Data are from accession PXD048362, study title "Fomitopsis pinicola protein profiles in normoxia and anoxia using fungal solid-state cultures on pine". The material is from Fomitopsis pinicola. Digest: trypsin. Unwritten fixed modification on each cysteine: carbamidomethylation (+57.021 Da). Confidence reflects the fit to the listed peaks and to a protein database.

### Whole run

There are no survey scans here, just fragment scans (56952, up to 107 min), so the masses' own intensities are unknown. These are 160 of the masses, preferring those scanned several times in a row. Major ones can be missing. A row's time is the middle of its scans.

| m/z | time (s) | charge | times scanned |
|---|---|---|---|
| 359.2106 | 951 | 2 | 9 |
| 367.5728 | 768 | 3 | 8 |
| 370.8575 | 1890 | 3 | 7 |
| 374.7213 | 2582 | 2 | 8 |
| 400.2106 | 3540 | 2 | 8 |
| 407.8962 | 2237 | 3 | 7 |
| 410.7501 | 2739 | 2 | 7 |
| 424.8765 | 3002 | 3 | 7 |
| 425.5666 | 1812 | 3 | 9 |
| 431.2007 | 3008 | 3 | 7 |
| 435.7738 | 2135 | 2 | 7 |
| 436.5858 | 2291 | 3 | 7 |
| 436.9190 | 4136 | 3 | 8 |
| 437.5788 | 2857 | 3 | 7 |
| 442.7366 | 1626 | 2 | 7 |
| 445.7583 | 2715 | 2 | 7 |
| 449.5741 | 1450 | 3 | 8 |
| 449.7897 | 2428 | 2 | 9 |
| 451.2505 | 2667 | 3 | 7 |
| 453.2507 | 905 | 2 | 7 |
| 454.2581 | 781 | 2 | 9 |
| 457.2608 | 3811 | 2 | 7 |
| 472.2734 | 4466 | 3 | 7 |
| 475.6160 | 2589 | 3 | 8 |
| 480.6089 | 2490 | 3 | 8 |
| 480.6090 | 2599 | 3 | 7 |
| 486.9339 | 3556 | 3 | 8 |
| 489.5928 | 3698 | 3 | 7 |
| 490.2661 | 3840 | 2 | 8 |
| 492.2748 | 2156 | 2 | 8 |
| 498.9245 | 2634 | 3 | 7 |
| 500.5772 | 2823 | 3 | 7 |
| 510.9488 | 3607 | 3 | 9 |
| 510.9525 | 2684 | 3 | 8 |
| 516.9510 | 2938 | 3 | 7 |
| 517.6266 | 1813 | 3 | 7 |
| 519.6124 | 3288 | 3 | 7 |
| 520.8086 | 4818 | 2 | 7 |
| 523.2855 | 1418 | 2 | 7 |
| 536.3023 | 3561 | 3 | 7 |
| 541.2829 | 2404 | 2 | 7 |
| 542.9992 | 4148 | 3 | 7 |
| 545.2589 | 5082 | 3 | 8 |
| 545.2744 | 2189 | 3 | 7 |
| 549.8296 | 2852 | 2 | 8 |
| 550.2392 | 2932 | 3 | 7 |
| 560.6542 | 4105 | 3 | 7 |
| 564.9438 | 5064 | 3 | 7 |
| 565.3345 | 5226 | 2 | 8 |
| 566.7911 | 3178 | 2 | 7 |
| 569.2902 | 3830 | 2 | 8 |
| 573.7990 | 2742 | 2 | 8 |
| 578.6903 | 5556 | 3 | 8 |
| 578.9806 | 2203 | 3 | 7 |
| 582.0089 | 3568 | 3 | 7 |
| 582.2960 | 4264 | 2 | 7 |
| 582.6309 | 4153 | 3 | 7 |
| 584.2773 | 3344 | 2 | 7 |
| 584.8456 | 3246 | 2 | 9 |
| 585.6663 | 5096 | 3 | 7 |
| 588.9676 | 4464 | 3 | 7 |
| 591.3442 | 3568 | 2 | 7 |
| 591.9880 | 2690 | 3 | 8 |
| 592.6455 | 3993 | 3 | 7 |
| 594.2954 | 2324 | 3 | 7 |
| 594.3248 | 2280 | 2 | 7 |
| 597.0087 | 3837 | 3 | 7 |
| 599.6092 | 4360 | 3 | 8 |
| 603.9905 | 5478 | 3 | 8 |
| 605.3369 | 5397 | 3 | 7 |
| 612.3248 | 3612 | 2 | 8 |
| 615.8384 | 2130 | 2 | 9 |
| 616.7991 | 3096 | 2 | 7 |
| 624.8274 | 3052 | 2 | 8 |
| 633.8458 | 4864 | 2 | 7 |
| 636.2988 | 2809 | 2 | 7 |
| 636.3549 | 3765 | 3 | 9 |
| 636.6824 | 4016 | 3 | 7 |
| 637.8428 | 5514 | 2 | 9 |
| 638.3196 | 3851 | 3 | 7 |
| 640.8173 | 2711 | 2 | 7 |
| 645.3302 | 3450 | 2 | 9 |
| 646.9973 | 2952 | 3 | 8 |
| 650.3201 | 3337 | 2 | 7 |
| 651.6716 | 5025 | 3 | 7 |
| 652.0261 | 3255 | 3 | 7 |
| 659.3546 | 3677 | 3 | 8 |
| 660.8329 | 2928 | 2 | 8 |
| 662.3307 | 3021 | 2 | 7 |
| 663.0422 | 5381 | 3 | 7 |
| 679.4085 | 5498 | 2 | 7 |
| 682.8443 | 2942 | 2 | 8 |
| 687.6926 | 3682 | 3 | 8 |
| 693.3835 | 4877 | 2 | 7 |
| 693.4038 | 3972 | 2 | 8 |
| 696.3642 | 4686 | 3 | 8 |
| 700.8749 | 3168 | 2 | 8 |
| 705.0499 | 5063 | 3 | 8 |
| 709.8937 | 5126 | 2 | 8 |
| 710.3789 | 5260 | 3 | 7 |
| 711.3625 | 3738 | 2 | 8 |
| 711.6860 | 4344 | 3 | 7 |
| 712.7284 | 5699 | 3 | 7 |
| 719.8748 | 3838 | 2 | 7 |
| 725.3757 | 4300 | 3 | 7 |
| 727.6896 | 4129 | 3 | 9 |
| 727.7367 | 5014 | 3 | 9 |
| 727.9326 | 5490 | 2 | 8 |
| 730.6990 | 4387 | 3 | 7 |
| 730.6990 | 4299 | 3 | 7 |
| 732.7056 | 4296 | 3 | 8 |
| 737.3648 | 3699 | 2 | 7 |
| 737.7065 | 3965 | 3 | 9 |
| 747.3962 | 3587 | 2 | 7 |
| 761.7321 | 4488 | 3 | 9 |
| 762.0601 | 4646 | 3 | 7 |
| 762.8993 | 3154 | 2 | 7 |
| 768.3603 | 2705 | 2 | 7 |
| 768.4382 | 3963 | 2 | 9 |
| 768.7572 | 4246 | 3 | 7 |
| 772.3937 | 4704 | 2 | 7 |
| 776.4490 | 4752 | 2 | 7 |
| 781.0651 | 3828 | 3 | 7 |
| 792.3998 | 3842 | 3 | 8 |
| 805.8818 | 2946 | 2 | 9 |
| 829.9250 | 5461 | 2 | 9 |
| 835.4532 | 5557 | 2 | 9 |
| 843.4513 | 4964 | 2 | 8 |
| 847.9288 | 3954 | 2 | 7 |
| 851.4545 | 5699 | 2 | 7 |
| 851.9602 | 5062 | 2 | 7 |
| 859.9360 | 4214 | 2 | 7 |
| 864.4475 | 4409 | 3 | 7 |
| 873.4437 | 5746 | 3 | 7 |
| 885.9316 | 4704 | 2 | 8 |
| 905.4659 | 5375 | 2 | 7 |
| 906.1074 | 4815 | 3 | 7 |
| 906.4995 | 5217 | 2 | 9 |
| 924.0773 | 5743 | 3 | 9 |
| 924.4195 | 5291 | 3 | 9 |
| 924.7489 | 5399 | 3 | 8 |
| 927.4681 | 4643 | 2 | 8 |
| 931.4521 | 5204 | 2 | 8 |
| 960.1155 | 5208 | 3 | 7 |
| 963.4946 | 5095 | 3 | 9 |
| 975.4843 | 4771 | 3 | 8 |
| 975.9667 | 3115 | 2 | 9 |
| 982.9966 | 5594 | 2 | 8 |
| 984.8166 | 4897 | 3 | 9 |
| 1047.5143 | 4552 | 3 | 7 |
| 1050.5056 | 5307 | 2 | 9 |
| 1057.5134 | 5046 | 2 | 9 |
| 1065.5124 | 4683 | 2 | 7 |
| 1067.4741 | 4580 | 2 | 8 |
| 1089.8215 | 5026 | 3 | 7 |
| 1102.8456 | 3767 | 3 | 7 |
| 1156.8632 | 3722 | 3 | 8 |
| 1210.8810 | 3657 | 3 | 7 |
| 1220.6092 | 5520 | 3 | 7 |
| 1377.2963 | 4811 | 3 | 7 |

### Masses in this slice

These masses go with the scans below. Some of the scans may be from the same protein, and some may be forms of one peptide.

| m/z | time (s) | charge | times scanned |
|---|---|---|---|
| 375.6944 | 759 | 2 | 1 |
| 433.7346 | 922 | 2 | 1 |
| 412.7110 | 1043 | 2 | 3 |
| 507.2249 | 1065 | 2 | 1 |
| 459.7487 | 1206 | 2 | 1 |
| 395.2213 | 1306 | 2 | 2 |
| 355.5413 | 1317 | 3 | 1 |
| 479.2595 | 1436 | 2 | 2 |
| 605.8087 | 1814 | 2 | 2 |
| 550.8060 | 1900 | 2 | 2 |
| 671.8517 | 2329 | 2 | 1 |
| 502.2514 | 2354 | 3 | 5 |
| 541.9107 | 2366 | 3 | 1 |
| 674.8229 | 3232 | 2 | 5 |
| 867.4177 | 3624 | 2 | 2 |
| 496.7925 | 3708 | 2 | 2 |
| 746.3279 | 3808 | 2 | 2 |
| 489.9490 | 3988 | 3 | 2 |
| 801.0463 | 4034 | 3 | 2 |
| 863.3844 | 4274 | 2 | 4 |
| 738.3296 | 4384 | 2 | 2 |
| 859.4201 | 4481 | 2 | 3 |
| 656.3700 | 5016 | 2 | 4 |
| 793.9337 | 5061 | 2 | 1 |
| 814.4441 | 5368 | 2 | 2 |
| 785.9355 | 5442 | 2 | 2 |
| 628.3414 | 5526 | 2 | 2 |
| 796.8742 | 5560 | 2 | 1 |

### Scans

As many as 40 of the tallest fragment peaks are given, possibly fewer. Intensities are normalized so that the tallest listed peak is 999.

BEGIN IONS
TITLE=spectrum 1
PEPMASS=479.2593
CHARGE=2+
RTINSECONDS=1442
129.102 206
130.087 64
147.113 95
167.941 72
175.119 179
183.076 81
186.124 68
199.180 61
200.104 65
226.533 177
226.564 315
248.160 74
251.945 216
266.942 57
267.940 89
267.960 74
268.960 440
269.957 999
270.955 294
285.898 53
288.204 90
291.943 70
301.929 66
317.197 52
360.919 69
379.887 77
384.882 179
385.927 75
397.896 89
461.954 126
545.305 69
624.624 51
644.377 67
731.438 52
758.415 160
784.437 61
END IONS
Peak labels: 175.12 is y(1), 183.08 is b(2)-NH3, 200.10 is b(2), 317.20 is y(3), 545.31 is y(5), 644.38 is y(6), 758.42 is y(7)
Proposed peptide: AQNVLDAAR
Probability: 0.90

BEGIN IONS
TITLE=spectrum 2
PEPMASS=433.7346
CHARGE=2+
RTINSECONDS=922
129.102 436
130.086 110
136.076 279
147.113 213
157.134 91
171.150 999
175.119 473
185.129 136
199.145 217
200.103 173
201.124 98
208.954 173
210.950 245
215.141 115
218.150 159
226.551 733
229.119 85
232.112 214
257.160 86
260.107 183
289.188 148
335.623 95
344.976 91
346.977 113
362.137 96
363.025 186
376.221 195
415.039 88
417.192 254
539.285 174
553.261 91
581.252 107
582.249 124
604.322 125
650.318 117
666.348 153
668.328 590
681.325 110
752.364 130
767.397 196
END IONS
Peak labels: 129.10 is y(1)-H2O, 130.09 is y(1)-NH3, 136.08 is imm Y, 147.11 is y(1), 171.15 is a(2), 199.15 is b(2), 201.12 is y(2)-NH3, 218.15 is y(2), 229.12 is int. VE, 289.19 is y(3), 376.22 is y(4), 539.29 is y(5), 650.32 is y(6)-H2O, 668.33 is y(6), 767.40 is y(7)
Proposed peptide: VVEYSAAK
Probability: 0.99

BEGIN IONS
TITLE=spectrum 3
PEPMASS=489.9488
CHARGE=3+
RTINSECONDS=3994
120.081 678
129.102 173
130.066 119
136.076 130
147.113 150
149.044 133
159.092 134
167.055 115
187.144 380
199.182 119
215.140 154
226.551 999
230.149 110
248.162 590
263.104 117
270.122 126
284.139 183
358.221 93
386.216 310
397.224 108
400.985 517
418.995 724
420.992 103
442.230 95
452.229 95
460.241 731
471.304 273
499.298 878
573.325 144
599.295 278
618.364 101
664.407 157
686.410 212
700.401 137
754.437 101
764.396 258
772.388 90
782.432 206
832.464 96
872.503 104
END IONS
Peak labels: 129.10 is y(1)-H2O, 147.11 is y(1), 159.09 is imm W, 230.15 is y(2)-H2O, 248.16 is y(2), 358.22 is a(4), 386.22 is b(4), 397.22 is int. LPW, 442.23 is y(4)-H2O, 460.24 is y(4), 471.30 is a(5), 499.30 is b(5), 573.33 is y(5), 686.41 is y(6), 754.44 is a(7), 782.43 is b(7)
Proposed peptide: RTGALPWLLPDTK
Probability: 0.99

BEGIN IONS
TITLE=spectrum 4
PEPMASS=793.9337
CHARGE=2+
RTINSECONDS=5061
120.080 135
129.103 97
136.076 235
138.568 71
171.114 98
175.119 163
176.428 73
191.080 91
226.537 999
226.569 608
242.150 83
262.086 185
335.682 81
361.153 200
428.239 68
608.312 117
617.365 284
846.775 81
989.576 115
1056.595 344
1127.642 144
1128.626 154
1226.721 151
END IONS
Peak labels: 175.12 is y(1), 262.09 is b(2), 361.15 is b(3), 1056.60 is y(10), 1127.64 is y(11), 1226.72 is y(12)
Proposed peptide: M[+15.9949]NVVAPSLTALLGER
Probability: 0.90

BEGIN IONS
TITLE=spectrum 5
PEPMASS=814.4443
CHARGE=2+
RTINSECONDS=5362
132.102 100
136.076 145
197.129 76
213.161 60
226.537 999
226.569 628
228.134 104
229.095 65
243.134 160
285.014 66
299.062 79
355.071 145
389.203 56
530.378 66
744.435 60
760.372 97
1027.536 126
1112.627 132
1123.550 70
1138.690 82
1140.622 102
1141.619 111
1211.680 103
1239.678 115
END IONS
Peak labels: 132.10 is y(1), 229.10 is b(2), 243.13 is y(2)-H2O, 389.20 is y(3), 760.37 is b(6), 1027.54 is b(9), 1112.63 is a(10), 1140.62 is b(10), 1141.62 is b(10)+i, 1211.68 is a(11), 1239.68 is b(11)
Proposed peptide: NNFDLRPGLIVQEL
Probability: 0.90

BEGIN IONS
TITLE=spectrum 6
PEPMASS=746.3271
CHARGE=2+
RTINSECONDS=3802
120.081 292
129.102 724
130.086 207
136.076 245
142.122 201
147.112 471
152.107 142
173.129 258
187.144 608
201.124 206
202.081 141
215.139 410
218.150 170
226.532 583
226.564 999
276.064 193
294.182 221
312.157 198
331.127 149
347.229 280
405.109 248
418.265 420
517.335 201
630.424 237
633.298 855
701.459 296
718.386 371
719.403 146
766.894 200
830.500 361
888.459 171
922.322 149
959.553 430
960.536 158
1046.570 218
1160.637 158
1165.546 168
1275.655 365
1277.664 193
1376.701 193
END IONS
Peak labels: 120.08 is imm F, 129.10 is y(1)-H2O, 130.09 is y(1)-NH3, 136.08 is imm Y, 147.11 is y(1), 294.18 is y(2), 922.32 is b(7), 1165.55 is y(9)
Proposed peptide: [+42.0106]-M[+15.9949]HTSEYDYLFK
Probability: 0.90
Apparently also in the isolation window: LTDNSEEALVASLK, charge 2, m/z 745.39; its peaks: 215.14 is b(2), 347.23 is y(3), 418.27 is y(4), 517.34 is y(5), 701.46 is y(7), 830.50 is y(8), 1046.57 is y(10)

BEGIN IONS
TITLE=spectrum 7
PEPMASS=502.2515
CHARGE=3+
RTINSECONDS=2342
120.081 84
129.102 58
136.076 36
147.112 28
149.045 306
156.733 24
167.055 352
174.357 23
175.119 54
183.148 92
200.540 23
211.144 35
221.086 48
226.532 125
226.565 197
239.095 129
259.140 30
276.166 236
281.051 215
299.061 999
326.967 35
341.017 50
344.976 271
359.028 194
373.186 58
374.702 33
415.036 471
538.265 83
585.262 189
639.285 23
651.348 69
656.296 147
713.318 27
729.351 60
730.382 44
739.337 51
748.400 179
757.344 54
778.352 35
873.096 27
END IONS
Peak labels: 120.08 is imm F, 175.12 is y(1), 259.14 is y(2)-NH3, 276.17 is y(2), 373.19 is b(3), 374.70 is y(6)²⁺, 538.27 is y(4), 585.26 is b(5), 651.35 is y(5), 656.30 is b(6), 729.35 is a(7), 730.38 is y(6)-H2O, 739.34 is b(7)-H2O, 748.40 is y(6), 757.34 is b(7)
Proposed peptide: RSEPDATPLFDTR
Probability: 0.99

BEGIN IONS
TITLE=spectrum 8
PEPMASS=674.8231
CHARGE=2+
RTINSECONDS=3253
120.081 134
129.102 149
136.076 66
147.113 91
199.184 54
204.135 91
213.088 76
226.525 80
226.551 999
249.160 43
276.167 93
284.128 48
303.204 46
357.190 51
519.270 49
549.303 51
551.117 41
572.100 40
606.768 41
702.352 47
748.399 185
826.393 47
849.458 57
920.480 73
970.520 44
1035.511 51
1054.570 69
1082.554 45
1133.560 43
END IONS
Peak labels: 120.08 is imm F, 276.17 is y(2), 748.40 is y(6), 920.48 is y(8), 1035.51 is y(9)
Proposed peptide: SEPDATPLFDTR
Probability: 0.90

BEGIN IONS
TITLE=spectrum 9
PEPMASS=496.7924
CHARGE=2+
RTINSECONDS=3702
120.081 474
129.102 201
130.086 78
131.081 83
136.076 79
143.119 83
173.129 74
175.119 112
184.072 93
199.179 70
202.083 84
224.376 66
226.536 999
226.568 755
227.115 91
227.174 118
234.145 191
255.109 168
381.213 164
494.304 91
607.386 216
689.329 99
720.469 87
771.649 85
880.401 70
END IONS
Peak labels: 120.08 is imm F, 129.10 is y(1)-H2O, 130.09 is y(1)-NH3, 184.07 is b(3)-H2O, 202.08 is b(3), 234.15 is y(2), 255.11 is b(4)-H2O, 381.21 is y(3), 494.30 is y(4), 607.39 is y(5), 720.47 is y(6)
Proposed peptide: GGSAILLFSK
Probability: 0.99

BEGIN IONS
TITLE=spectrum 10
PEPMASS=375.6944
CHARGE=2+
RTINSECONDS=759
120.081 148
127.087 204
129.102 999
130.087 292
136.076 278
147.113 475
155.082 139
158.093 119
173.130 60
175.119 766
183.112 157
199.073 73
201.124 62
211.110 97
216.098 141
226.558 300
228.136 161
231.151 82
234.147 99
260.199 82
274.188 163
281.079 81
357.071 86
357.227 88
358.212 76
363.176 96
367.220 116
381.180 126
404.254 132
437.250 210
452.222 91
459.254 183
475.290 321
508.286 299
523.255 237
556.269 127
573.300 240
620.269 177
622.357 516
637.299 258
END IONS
Peak labels: 129.10 is y(1)-H2O, 130.09 is y(1)-NH3, 147.11 is y(1), 211.11 is b(2)-NH3, 228.14 is b(2), 234.15 is y(2), 363.18 is y(3)-H2O, 381.18 is y(3), 452.22 is y(4), 459.25 is y(5)-CH4SO, 523.26 is y(5), 573.30 is y(6)-CH4SO, 620.27 is y(6)-NH3, 637.30 is y(6)
Proposed peptide: LNAAM[+15.9949]SK
Probability: 0.99

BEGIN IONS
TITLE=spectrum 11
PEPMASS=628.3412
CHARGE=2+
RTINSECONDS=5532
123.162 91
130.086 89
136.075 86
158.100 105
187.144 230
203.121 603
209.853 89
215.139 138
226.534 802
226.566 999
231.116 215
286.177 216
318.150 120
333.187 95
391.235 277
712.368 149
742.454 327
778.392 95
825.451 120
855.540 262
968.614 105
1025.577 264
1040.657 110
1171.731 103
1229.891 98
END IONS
Peak labels: 130.09 is y(1)-NH3, 203.12 is a(2), 231.12 is b(2), 318.15 is b(3), 391.24 is y(3), 712.37 is y(6), 825.45 is y(7), 1025.58 is y(9)
Proposed peptide: MVSLISFSPFK
Probability: 0.99

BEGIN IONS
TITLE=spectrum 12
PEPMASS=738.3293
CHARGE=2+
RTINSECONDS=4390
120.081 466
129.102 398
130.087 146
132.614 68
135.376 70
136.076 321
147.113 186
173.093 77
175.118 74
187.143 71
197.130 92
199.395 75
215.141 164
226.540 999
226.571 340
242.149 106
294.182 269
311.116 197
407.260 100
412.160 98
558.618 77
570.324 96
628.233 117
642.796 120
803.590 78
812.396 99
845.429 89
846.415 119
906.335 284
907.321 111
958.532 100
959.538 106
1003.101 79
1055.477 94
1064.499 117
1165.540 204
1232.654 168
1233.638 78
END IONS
Compared with scan 6, this peptide measures about 16.00 Da lighter. Shared peaks include scan 6's y(1), y(2) and y(9). Moved by the same mass: that scan's b(7) to 906.34.
Peak labels: 120.08 is imm F, 129.10 is y(1)-H2O, 130.09 is y(1)-NH3, 136.08 is imm Y, 147.11 is y(1), 294.18 is y(2), 311.12 is b(2), 407.26 is y(3), 412.16 is b(3), 570.32 is y(4), 628.23 is b(5), 642.80 is y(10)-H2O²⁺, 906.34 is b(7), 1064.50 is y(8), 1165.54 is y(9)
Proposed peptide: [+42.0106]-MHTSEYDYLFK
Probability: 0.99

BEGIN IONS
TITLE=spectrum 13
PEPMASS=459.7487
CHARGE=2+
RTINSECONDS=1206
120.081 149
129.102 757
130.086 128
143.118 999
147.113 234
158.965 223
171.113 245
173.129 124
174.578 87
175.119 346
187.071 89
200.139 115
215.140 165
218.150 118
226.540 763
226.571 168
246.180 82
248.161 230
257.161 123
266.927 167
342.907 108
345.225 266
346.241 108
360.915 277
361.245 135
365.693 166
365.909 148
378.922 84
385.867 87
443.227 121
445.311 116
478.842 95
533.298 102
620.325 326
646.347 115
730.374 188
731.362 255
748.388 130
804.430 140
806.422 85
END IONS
Peak labels: 129.10 is y(1)-H2O, 130.09 is y(1)-NH3, 143.12 is a(2), 147.11 is y(1), 171.11 is b(2), 248.16 is y(2), 361.25 is y(3), 365.69 is y(7)-H2O²⁺, 443.23 is b(5), 533.30 is y(5), 620.33 is y(6), 730.37 is y(7)-H2O, 731.36 is y(7)-NH3, 748.39 is y(7)
Proposed peptide: GLQSGDLTK
Probability: 0.99

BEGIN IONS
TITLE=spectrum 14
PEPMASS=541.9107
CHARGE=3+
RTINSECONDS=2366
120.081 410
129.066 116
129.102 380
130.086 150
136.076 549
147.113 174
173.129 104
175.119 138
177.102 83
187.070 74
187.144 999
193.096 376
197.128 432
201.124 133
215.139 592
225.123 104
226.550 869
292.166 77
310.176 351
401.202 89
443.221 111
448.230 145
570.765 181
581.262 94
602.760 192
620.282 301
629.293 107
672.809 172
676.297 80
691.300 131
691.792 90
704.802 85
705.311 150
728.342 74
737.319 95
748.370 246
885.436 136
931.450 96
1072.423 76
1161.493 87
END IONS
Peak labels: 120.08 is imm F, 129.10 is y(1)-H2O, 130.09 is y(1)-NH3, 136.08 is imm Y, 147.11 is y(1), 215.14 is a(2), 225.12 is b(2)-H2O, 292.17 is y(2)-H2O, 310.18 is y(2), 581.26 is y(10)²⁺, 629.29 is y(5), 691.30 is y(12)²⁺, 931.45 is y(8)
Proposed peptide: EIGYDDSSKGFDYK
Probability: 0.90

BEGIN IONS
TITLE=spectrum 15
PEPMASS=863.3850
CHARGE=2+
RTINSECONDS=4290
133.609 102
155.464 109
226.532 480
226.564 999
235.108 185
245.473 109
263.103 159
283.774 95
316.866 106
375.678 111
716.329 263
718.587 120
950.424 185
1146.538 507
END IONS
Peak labels: 235.11 is a(2), 263.10 is b(2), 716.33 is y(6), 950.42 is y(8), 1146.54 is y(10)
Proposed peptide: DFTTDPVSFPADEER
Probability: 0.90

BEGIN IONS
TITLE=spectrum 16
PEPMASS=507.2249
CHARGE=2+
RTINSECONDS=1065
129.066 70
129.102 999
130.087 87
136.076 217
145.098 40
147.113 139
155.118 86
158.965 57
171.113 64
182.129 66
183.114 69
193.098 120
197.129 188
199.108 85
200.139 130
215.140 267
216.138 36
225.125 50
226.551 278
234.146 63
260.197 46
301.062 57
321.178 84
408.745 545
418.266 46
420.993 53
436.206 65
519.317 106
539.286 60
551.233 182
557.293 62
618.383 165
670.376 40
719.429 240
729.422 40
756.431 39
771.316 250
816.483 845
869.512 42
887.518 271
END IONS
Peak labels: 129.10 is y(1)-H2O, 130.09 is y(1)-NH3, 136.08 is imm Y, 147.11 is y(1), 215.14 is a(2), 216.14 is y(2)-H2O, 225.13 is b(2)-H2O, 234.15 is y(2), 321.18 is y(3), 436.21 is y(4), 551.23 is y(5), 771.32 is y(7)
Proposed peptide: EIGYDDSSK
Probability: 0.99

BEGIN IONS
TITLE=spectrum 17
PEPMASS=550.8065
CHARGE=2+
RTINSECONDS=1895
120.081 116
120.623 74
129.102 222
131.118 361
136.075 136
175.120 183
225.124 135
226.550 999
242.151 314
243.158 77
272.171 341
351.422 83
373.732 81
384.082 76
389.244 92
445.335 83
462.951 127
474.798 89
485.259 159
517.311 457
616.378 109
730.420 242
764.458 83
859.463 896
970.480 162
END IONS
Peak labels: 175.12 is y(1), 225.12 is b(2)-NH3, 242.15 is b(2), 389.24 is y(3), 485.26 is y(9)-H2O²⁺, 517.31 is y(5), 616.38 is y(6), 730.42 is y(7), 859.46 is y(8), 970.48 is y(9)-NH3
Proposed peptide: LQENVGALTR
Probability: 0.99

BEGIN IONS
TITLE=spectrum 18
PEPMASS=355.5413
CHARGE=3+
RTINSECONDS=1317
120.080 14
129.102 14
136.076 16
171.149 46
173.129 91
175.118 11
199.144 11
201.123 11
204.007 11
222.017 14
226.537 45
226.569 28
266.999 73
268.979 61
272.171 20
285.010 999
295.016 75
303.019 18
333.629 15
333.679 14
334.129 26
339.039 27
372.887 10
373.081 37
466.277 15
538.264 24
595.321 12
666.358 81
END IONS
Peak labels: 129.10 is y(1)-H2O, 136.08 is imm Y, 171.15 is a(2), 199.14 is b(2), 333.68 is y(5)²⁺, 466.28 is y(3), 595.32 is y(4), 666.36 is y(5)
Proposed peptide: VVSIAEYRK
Probability: 0.90

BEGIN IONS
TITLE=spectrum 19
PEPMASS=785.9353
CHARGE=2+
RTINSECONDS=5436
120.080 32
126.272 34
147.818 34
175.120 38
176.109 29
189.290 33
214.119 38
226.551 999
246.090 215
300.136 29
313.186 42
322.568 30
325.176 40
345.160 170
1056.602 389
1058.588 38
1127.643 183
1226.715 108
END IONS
Relative to scan 4, the neutral mass is about 16.00 Da lighter. Recurring here: that scan's y(1), y(10), y(11) and y(12). Moved by the same mass: scan 4's b(2) to 246.09, b(3) to 345.16.
Peak labels: 175.12 is y(1), 214.12 is int. NV, 246.09 is b(2), 313.19 is int. NVV, 345.16 is b(3), 1056.60 is y(10), 1127.64 is y(11), 1226.72 is y(12)
Proposed peptide: MNVVAPSLTALLGER
Probability: 0.90

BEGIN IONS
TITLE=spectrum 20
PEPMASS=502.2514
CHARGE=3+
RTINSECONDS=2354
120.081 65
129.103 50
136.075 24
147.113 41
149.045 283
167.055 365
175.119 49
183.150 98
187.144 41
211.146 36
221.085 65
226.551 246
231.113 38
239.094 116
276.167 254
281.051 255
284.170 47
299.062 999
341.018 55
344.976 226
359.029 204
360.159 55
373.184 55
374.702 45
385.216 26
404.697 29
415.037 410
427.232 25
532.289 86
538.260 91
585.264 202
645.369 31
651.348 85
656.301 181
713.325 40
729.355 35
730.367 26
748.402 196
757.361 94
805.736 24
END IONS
Same precursor as scan 7 and at about the same time. Shared peaks include that scan's b(5), b(6), y(1), y(2), y(4), y(5), y(6) and y(6)²⁺.
Peak labels: 120.08 is imm F, 175.12 is y(1), 276.17 is y(2), 373.18 is b(3), 374.70 is y(6)²⁺, 538.26 is y(4), 585.26 is b(5), 651.35 is y(5), 656.30 is b(6), 748.40 is y(6)
Proposed peptide: RSEPDATPLFDTR
Probability: 0.99

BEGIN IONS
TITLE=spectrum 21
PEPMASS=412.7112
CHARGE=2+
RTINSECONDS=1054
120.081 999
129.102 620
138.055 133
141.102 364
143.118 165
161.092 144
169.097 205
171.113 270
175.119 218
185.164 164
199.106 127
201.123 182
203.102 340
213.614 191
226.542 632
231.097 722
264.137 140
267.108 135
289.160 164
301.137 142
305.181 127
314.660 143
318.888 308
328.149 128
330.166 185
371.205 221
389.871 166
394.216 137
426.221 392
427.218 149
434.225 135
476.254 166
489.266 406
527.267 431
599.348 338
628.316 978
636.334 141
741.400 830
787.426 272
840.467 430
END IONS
Peak labels: 120.08 is imm F, 129.10 is y(1)-H2O, 161.09 is a(2), 305.18 is y(3), 489.27 is y(5), 636.33 is y(6)
Proposed peptide: STFPSTGK
Probability: 0.90
Apparently also in the isolation window: APTEVLTTHNR, charge 3, m/z 413.55; its peaks: 169.10 is b(2), 175.12 is y(1), 289.16 is y(2), 426.22 is y(3), 527.27 is y(4), 628.32 is y(5), 741.40 is y(6), 840.47 is y(7)

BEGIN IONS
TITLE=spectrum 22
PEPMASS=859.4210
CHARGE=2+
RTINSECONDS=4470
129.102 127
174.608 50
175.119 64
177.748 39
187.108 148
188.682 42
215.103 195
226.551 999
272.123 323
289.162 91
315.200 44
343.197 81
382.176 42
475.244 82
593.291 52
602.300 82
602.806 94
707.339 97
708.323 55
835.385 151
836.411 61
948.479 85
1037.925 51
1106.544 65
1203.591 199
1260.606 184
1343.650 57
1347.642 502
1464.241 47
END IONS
Peak labels: 175.12 is y(1), 187.11 is a(2), 215.10 is b(2), 272.12 is b(3), 289.16 is y(2), 343.20 is int. TLQ, 475.24 is y(3), 593.29 is y(10)-H2O²⁺, 602.30 is y(10)²⁺, 602.81 is y(10)²⁺+i, 707.34 is y(5), 835.39 is y(6), 948.48 is y(7), 1106.54 is y(9), 1203.59 is y(10), 1260.61 is y(11), 1347.64 is y(12)
Proposed peptide: DVGVSGPGTLQTMWNR
Probability: 0.99

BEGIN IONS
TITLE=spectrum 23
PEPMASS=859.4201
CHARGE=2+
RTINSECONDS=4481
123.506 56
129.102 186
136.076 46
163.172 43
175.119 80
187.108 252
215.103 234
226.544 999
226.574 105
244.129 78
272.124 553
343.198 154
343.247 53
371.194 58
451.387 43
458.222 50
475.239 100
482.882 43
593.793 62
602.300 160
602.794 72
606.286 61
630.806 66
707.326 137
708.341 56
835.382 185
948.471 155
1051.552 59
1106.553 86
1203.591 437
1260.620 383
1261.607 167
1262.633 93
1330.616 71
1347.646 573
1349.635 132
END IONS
Same precursor as scan 22 and at about the same time. The peaks in common include scan 22's y(5), y(6), y(7), y(9), y(10), y(10)²⁺, y(11) and y(12).
Peak labels: 175.12 is y(1), 187.11 is a(2), 215.10 is b(2), 244.13 is a(3), 272.12 is b(3), 343.20 is a(4), 371.19 is b(4), 458.22 is b(5), 475.24 is y(3), 593.79 is y(10)-NH3²⁺, 602.30 is y(10)²⁺, 606.29 is y(4), 630.81 is y(11)²⁺, 707.33 is y(5), 835.38 is y(6), 948.47 is y(7), 1106.55 is y(9), 1203.59 is y(10), 1260.62 is y(11), 1330.62 is y(12)-NH3, 1347.65 is y(12)
Proposed peptide: DVGVSGPGTLQTMWNR
Probability: 0.99

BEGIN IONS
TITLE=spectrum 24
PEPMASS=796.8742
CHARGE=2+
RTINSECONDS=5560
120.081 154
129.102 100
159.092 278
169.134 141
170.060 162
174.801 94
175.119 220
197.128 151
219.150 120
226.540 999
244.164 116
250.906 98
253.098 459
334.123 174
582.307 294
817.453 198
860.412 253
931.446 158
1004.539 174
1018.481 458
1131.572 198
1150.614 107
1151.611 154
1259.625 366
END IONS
Peak labels: 120.08 is imm F, 159.09 is imm W, 175.12 is y(1), 334.12 is b(2), 582.31 is y(4), 860.41 is y(6), 931.45 is y(7), 1018.48 is y(8), 1131.57 is y(9), 1259.63 is y(10)
Proposed peptide: WM[+15.9949]QLSAFMPFYR
Probability: 0.99

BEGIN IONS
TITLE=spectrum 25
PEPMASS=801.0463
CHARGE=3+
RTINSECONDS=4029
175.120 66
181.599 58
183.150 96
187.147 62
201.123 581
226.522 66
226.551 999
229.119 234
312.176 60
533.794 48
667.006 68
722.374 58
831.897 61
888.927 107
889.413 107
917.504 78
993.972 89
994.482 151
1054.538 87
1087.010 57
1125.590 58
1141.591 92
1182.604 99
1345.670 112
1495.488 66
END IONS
Peak labels: 175.12 is y(1), 201.12 is a(2), 229.12 is b(2), 312.18 is y(2), 888.93 is y(15)²⁺, 993.97 is y(17)²⁺, 994.48 is y(17)²⁺+i, 1054.54 is y(8), 1087.01 is y(19)²⁺, 1125.59 is y(9), 1182.60 is y(10), 1345.67 is y(11)
Proposed peptide: DIADPIDANMYGAHSIYLEHR
Probability: 0.90

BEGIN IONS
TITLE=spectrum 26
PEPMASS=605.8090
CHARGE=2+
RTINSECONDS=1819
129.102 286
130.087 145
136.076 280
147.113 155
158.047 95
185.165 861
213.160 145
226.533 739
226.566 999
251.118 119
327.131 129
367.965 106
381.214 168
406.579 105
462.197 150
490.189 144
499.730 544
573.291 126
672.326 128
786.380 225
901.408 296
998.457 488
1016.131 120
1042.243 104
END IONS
Peak labels: 129.10 is y(1)-H2O, 130.09 is y(1)-NH3, 136.08 is imm Y, 147.11 is y(1), 185.17 is a(2), 213.16 is b(2), 327.13 is int. PDN, 381.21 is y(3), 499.73 is y(8)²⁺, 786.38 is y(6), 901.41 is y(7), 998.46 is y(8)
Proposed peptide: IVPDNYQYAK
Probability: 0.99

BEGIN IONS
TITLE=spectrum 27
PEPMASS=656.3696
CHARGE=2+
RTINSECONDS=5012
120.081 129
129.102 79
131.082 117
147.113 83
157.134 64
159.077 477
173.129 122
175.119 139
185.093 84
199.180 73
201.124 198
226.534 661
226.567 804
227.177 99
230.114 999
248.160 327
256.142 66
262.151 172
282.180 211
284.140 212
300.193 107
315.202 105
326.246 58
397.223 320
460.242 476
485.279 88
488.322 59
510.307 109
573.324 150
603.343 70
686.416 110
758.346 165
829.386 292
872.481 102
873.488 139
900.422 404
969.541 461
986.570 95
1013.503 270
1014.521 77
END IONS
Against scan 3, the neutral mass is about 156.10 Da lighter. The peaks in common include that scan's y(1), y(2), y(4), y(5) and y(6). Moved by the same mass: scan 3's b(4) to 230.11 (b(3) here).
Peak labels: 129.10 is y(1)-H2O, 131.08 is a(2), 147.11 is y(1), 159.08 is b(2), 230.11 is b(3), 248.16 is y(2), 282.18 is int. ALP, 397.22 is int. LPW, 460.24 is y(4), 485.28 is y(8)²⁺, 510.31 is int. LPWL, 573.32 is y(5), 686.42 is y(6), 872.48 is y(7), 969.54 is y(8)
Proposed peptide: TGALPWLLPDTK
Probability: 0.99
Apparently also in the isolation window: LSVLAASFFDSR, charge 2, m/z 656.85; its peaks: 175.12 is y(1), 201.12 is b(2), 262.15 is y(2), 300.19 is b(3), 758.35 is y(6), 829.39 is y(7), 900.42 is y(8), 1013.50 is y(9)

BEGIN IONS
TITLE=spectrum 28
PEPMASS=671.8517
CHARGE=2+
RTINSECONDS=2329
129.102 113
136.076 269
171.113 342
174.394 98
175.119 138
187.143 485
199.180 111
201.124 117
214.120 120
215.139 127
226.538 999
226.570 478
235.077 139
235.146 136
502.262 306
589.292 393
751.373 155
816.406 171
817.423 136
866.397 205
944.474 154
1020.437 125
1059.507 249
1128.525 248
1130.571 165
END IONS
Peak labels: 171.11 is b(2), 175.12 is y(1), 502.26 is y(4), 589.29 is y(5), 816.41 is y(7), 944.47 is y(8), 1059.51 is y(9)
Proposed peptide: VALDQNLSPTER
Probability: 0.99

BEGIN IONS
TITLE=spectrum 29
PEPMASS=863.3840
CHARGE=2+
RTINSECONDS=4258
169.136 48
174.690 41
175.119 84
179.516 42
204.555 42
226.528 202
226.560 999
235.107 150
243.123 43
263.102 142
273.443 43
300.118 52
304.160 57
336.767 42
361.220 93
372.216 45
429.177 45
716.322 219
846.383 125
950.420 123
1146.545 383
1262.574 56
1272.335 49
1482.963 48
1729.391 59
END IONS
The same precursor as scan 15. Recurring here: that scan's b(2), y(6), y(8) and y(10).
Peak labels: 175.12 is y(1), 235.11 is a(2), 263.10 is b(2), 304.16 is y(2), 716.32 is y(6), 950.42 is y(8), 1146.55 is y(10)
Proposed peptide: DFTTDPVSFPADEER
Probability: 0.90

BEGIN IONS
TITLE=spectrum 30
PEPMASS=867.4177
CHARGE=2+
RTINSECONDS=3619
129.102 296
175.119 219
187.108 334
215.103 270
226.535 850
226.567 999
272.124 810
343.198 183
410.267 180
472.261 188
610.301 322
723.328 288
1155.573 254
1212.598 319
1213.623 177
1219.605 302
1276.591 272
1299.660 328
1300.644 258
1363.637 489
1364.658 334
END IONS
Relative to scan 22, this peptide measures about 15.99 Da heavier. Shared peaks include that scan's b(2), b(3) and y(1). Moved by the same mass, divided by the ion's charge: scan 22's y(5) to 723.33, y(10) to 1219.61, y(10)²⁺ to 610.30, y(11) to 1276.59, y(12) to 1363.64.
Peak labels: 175.12 is y(1), 187.11 is a(2), 215.10 is b(2), 272.12 is b(3), 343.20 is int. TLQ, 610.30 is y(10)²⁺, 723.33 is y(5), 1219.61 is y(10), 1276.59 is y(11), 1363.64 is y(12)
Proposed peptide: DVGVSGPGTLQTM[+15.9949]WNR
Probability: 0.90

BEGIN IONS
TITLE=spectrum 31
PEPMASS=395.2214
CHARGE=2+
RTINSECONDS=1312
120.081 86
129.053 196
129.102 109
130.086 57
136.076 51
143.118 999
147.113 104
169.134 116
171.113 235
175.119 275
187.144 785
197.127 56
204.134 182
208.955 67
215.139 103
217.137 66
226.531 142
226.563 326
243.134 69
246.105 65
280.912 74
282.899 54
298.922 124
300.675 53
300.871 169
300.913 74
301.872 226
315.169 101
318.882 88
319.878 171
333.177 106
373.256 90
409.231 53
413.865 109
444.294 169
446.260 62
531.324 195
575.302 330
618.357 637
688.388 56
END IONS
Peak labels: 129.10 is y(1)-H2O, 130.09 is y(1)-NH3, 147.11 is y(1), 187.14 is a(2), 197.13 is b(2)-H2O, 204.13 is y(2), 215.14 is b(2), 315.17 is y(3)-H2O, 333.18 is y(3), 446.26 is y(4), 575.30 is y(5), 688.39 is y(6)
Proposed peptide: TIELEGK
Probability: 0.99
Apparently also in the isolation window: GLSSAVVR, charge 2, m/z 394.73; its peaks: 171.11 is b(2), 175.12 is y(1), 373.26 is y(3), 444.29 is y(4), 531.32 is y(5), 618.36 is y(6)

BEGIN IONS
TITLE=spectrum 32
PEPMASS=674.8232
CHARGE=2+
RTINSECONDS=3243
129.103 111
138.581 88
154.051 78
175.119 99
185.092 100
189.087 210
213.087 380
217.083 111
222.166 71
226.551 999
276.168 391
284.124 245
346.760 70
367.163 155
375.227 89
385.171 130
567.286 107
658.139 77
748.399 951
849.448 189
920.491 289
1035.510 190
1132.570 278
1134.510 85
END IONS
The same precursor as scan 8 and at about the same time. Shared peaks include that scan's y(2), y(6), y(8) and y(9).
Peak labels: 175.12 is y(1), 185.09 is int. PD-CO, 189.09 is a(2), 213.09 is int. PD, 217.08 is b(2), 276.17 is y(2), 284.12 is int. PDA, 385.17 is int. PDAT, 748.40 is y(6), 849.45 is y(7), 920.49 is y(8), 1035.51 is y(9), 1132.57 is y(10)
Proposed peptide: SEPDATPLFDTR
Probability: 0.99

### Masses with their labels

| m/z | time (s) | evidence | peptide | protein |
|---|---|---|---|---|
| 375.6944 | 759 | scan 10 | LNAAM[+15.9949]SK | S-adenosylmethionine synthase (S8DPI6) |
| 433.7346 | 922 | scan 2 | VVEYSAAK | GTP-binding protein ypt1 (A0A165Q577) |
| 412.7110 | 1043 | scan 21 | STFPSTGK | Uncharacterized protein (S8FWT1) |
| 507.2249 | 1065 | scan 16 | EIGYDDSSK | S-adenosylmethionine synthase (S8DPI6) |
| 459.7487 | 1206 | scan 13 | GLQSGDLTK | Nucleolar protein 56 (S8G535) |
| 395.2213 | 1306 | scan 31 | TIELEGK | GTP-binding protein ypt1 (A0A165Q577) |
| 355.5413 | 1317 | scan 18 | VVSIAEYRK | Nucleolar protein 56 (S8G535) |
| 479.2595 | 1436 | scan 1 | AQNVLDAAR | Nucleolar protein 56 (S8G535) |
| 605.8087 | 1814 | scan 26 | IVPDNYQYAK | Nucleolar protein 56 (S8G535) |
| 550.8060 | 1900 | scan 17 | LQENVGALTR | Nucleolar protein 56 (S8G535) |
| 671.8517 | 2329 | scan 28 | VALDQNLSPTER | Nuclear pore complex protein (S8EWR0) |
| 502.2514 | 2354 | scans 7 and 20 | RSEPDATPLFDTR | Uncharacterized protein (S8FWT1) |
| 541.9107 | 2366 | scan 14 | EIGYDDSSKGFDYK | S-adenosylmethionine synthase (S8DPI6) |
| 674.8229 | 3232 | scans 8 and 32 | SEPDATPLFDTR | Uncharacterized protein (S8FWT1) |
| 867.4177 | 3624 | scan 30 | DVGVSGPGTLQTM[+15.9949]WNR | Uncharacterized protein (S8FWT1) |
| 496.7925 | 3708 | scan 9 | GGSAILLFSK | Uncharacterized protein (S8FWT1) |
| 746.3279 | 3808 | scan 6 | [+42.0106]-M[+15.9949]HTSEYDYLFK | GTP-binding protein ypt1 (A0A165Q577) |
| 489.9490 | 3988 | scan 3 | RTGALPWLLPDTK | S-adenosylmethionine synthase (S8DPI6) |
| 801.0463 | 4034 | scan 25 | DIADPIDANMYGAHSIYLEHR | Uncharacterized protein (S8FWT1) |
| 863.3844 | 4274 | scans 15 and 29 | DFTTDPVSFPADEER | Uncharacterized protein (S8FWT1) |
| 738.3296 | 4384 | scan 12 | [+42.0106]-MHTSEYDYLFK | GTP-binding protein ypt1 (A0A165Q577) |
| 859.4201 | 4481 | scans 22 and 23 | DVGVSGPGTLQTMWNR | Uncharacterized protein (S8FWT1) |
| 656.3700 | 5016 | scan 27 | TGALPWLLPDTK | S-adenosylmethionine synthase (S8DPI6) |
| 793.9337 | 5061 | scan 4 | M[+15.9949]NVVAPSLTALLGER | Nucleolar protein 56 (S8G535) |
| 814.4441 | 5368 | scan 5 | NNFDLRPGLIVQEL | S-adenosylmethionine synthase (S8DPI6) |
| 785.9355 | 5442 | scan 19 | MNVVAPSLTALLGER | Nucleolar protein 56 (S8G535) |
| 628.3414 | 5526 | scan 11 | MVSLISFSPFK | Nucleolar protein 56 (S8G535) |
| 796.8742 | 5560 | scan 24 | WM[+15.9949]QLSAFMPFYR | Uncharacterized protein (S8FWT1) |

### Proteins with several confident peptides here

- Scans 1, 4, 11, 13, 17, 18, 19 and 26: 7 peptides of Nucleolar protein 56 (FOMPIDRAFT_1027507, S8G535, Fomitopsis schrenkii). These scans cover residues 21-30, 45-55, 137-145, 205-214, 244-252, 274-282 and 292-306 of its 531 residues.
- Scans 2, 6, 12 and 31: 3 peptides of GTP-binding protein ypt1 (DAEQUDRAFT_727199, A0A165Q577, Daedalea quercina). These scans cover residues 1-11, 50-56 and 131-138 of its 205 residues.
- Scans 3, 5, 10, 14, 16 and 27: 6 peptides of S-adenosylmethionine synthase (FOMPIDRAFT_1025924, S8DPI6, Fomitopsis schrenkii). These scans cover residues 88-101, 158-164, 167-179 and 349-362 of its 393 residues.
- Scans 7, 8, 9, 15, 20, 21, 22, 23, 24, 25, 29, 30 and 32: 8 peptides of Uncharacterized protein (FOMPIDRAFT_1034256, S8FWT1, Fomitopsis schrenkii). These scans cover residues 148-160, 220-256, 377-391, 586-593, 646-657 and 791-800 of its 921 residues.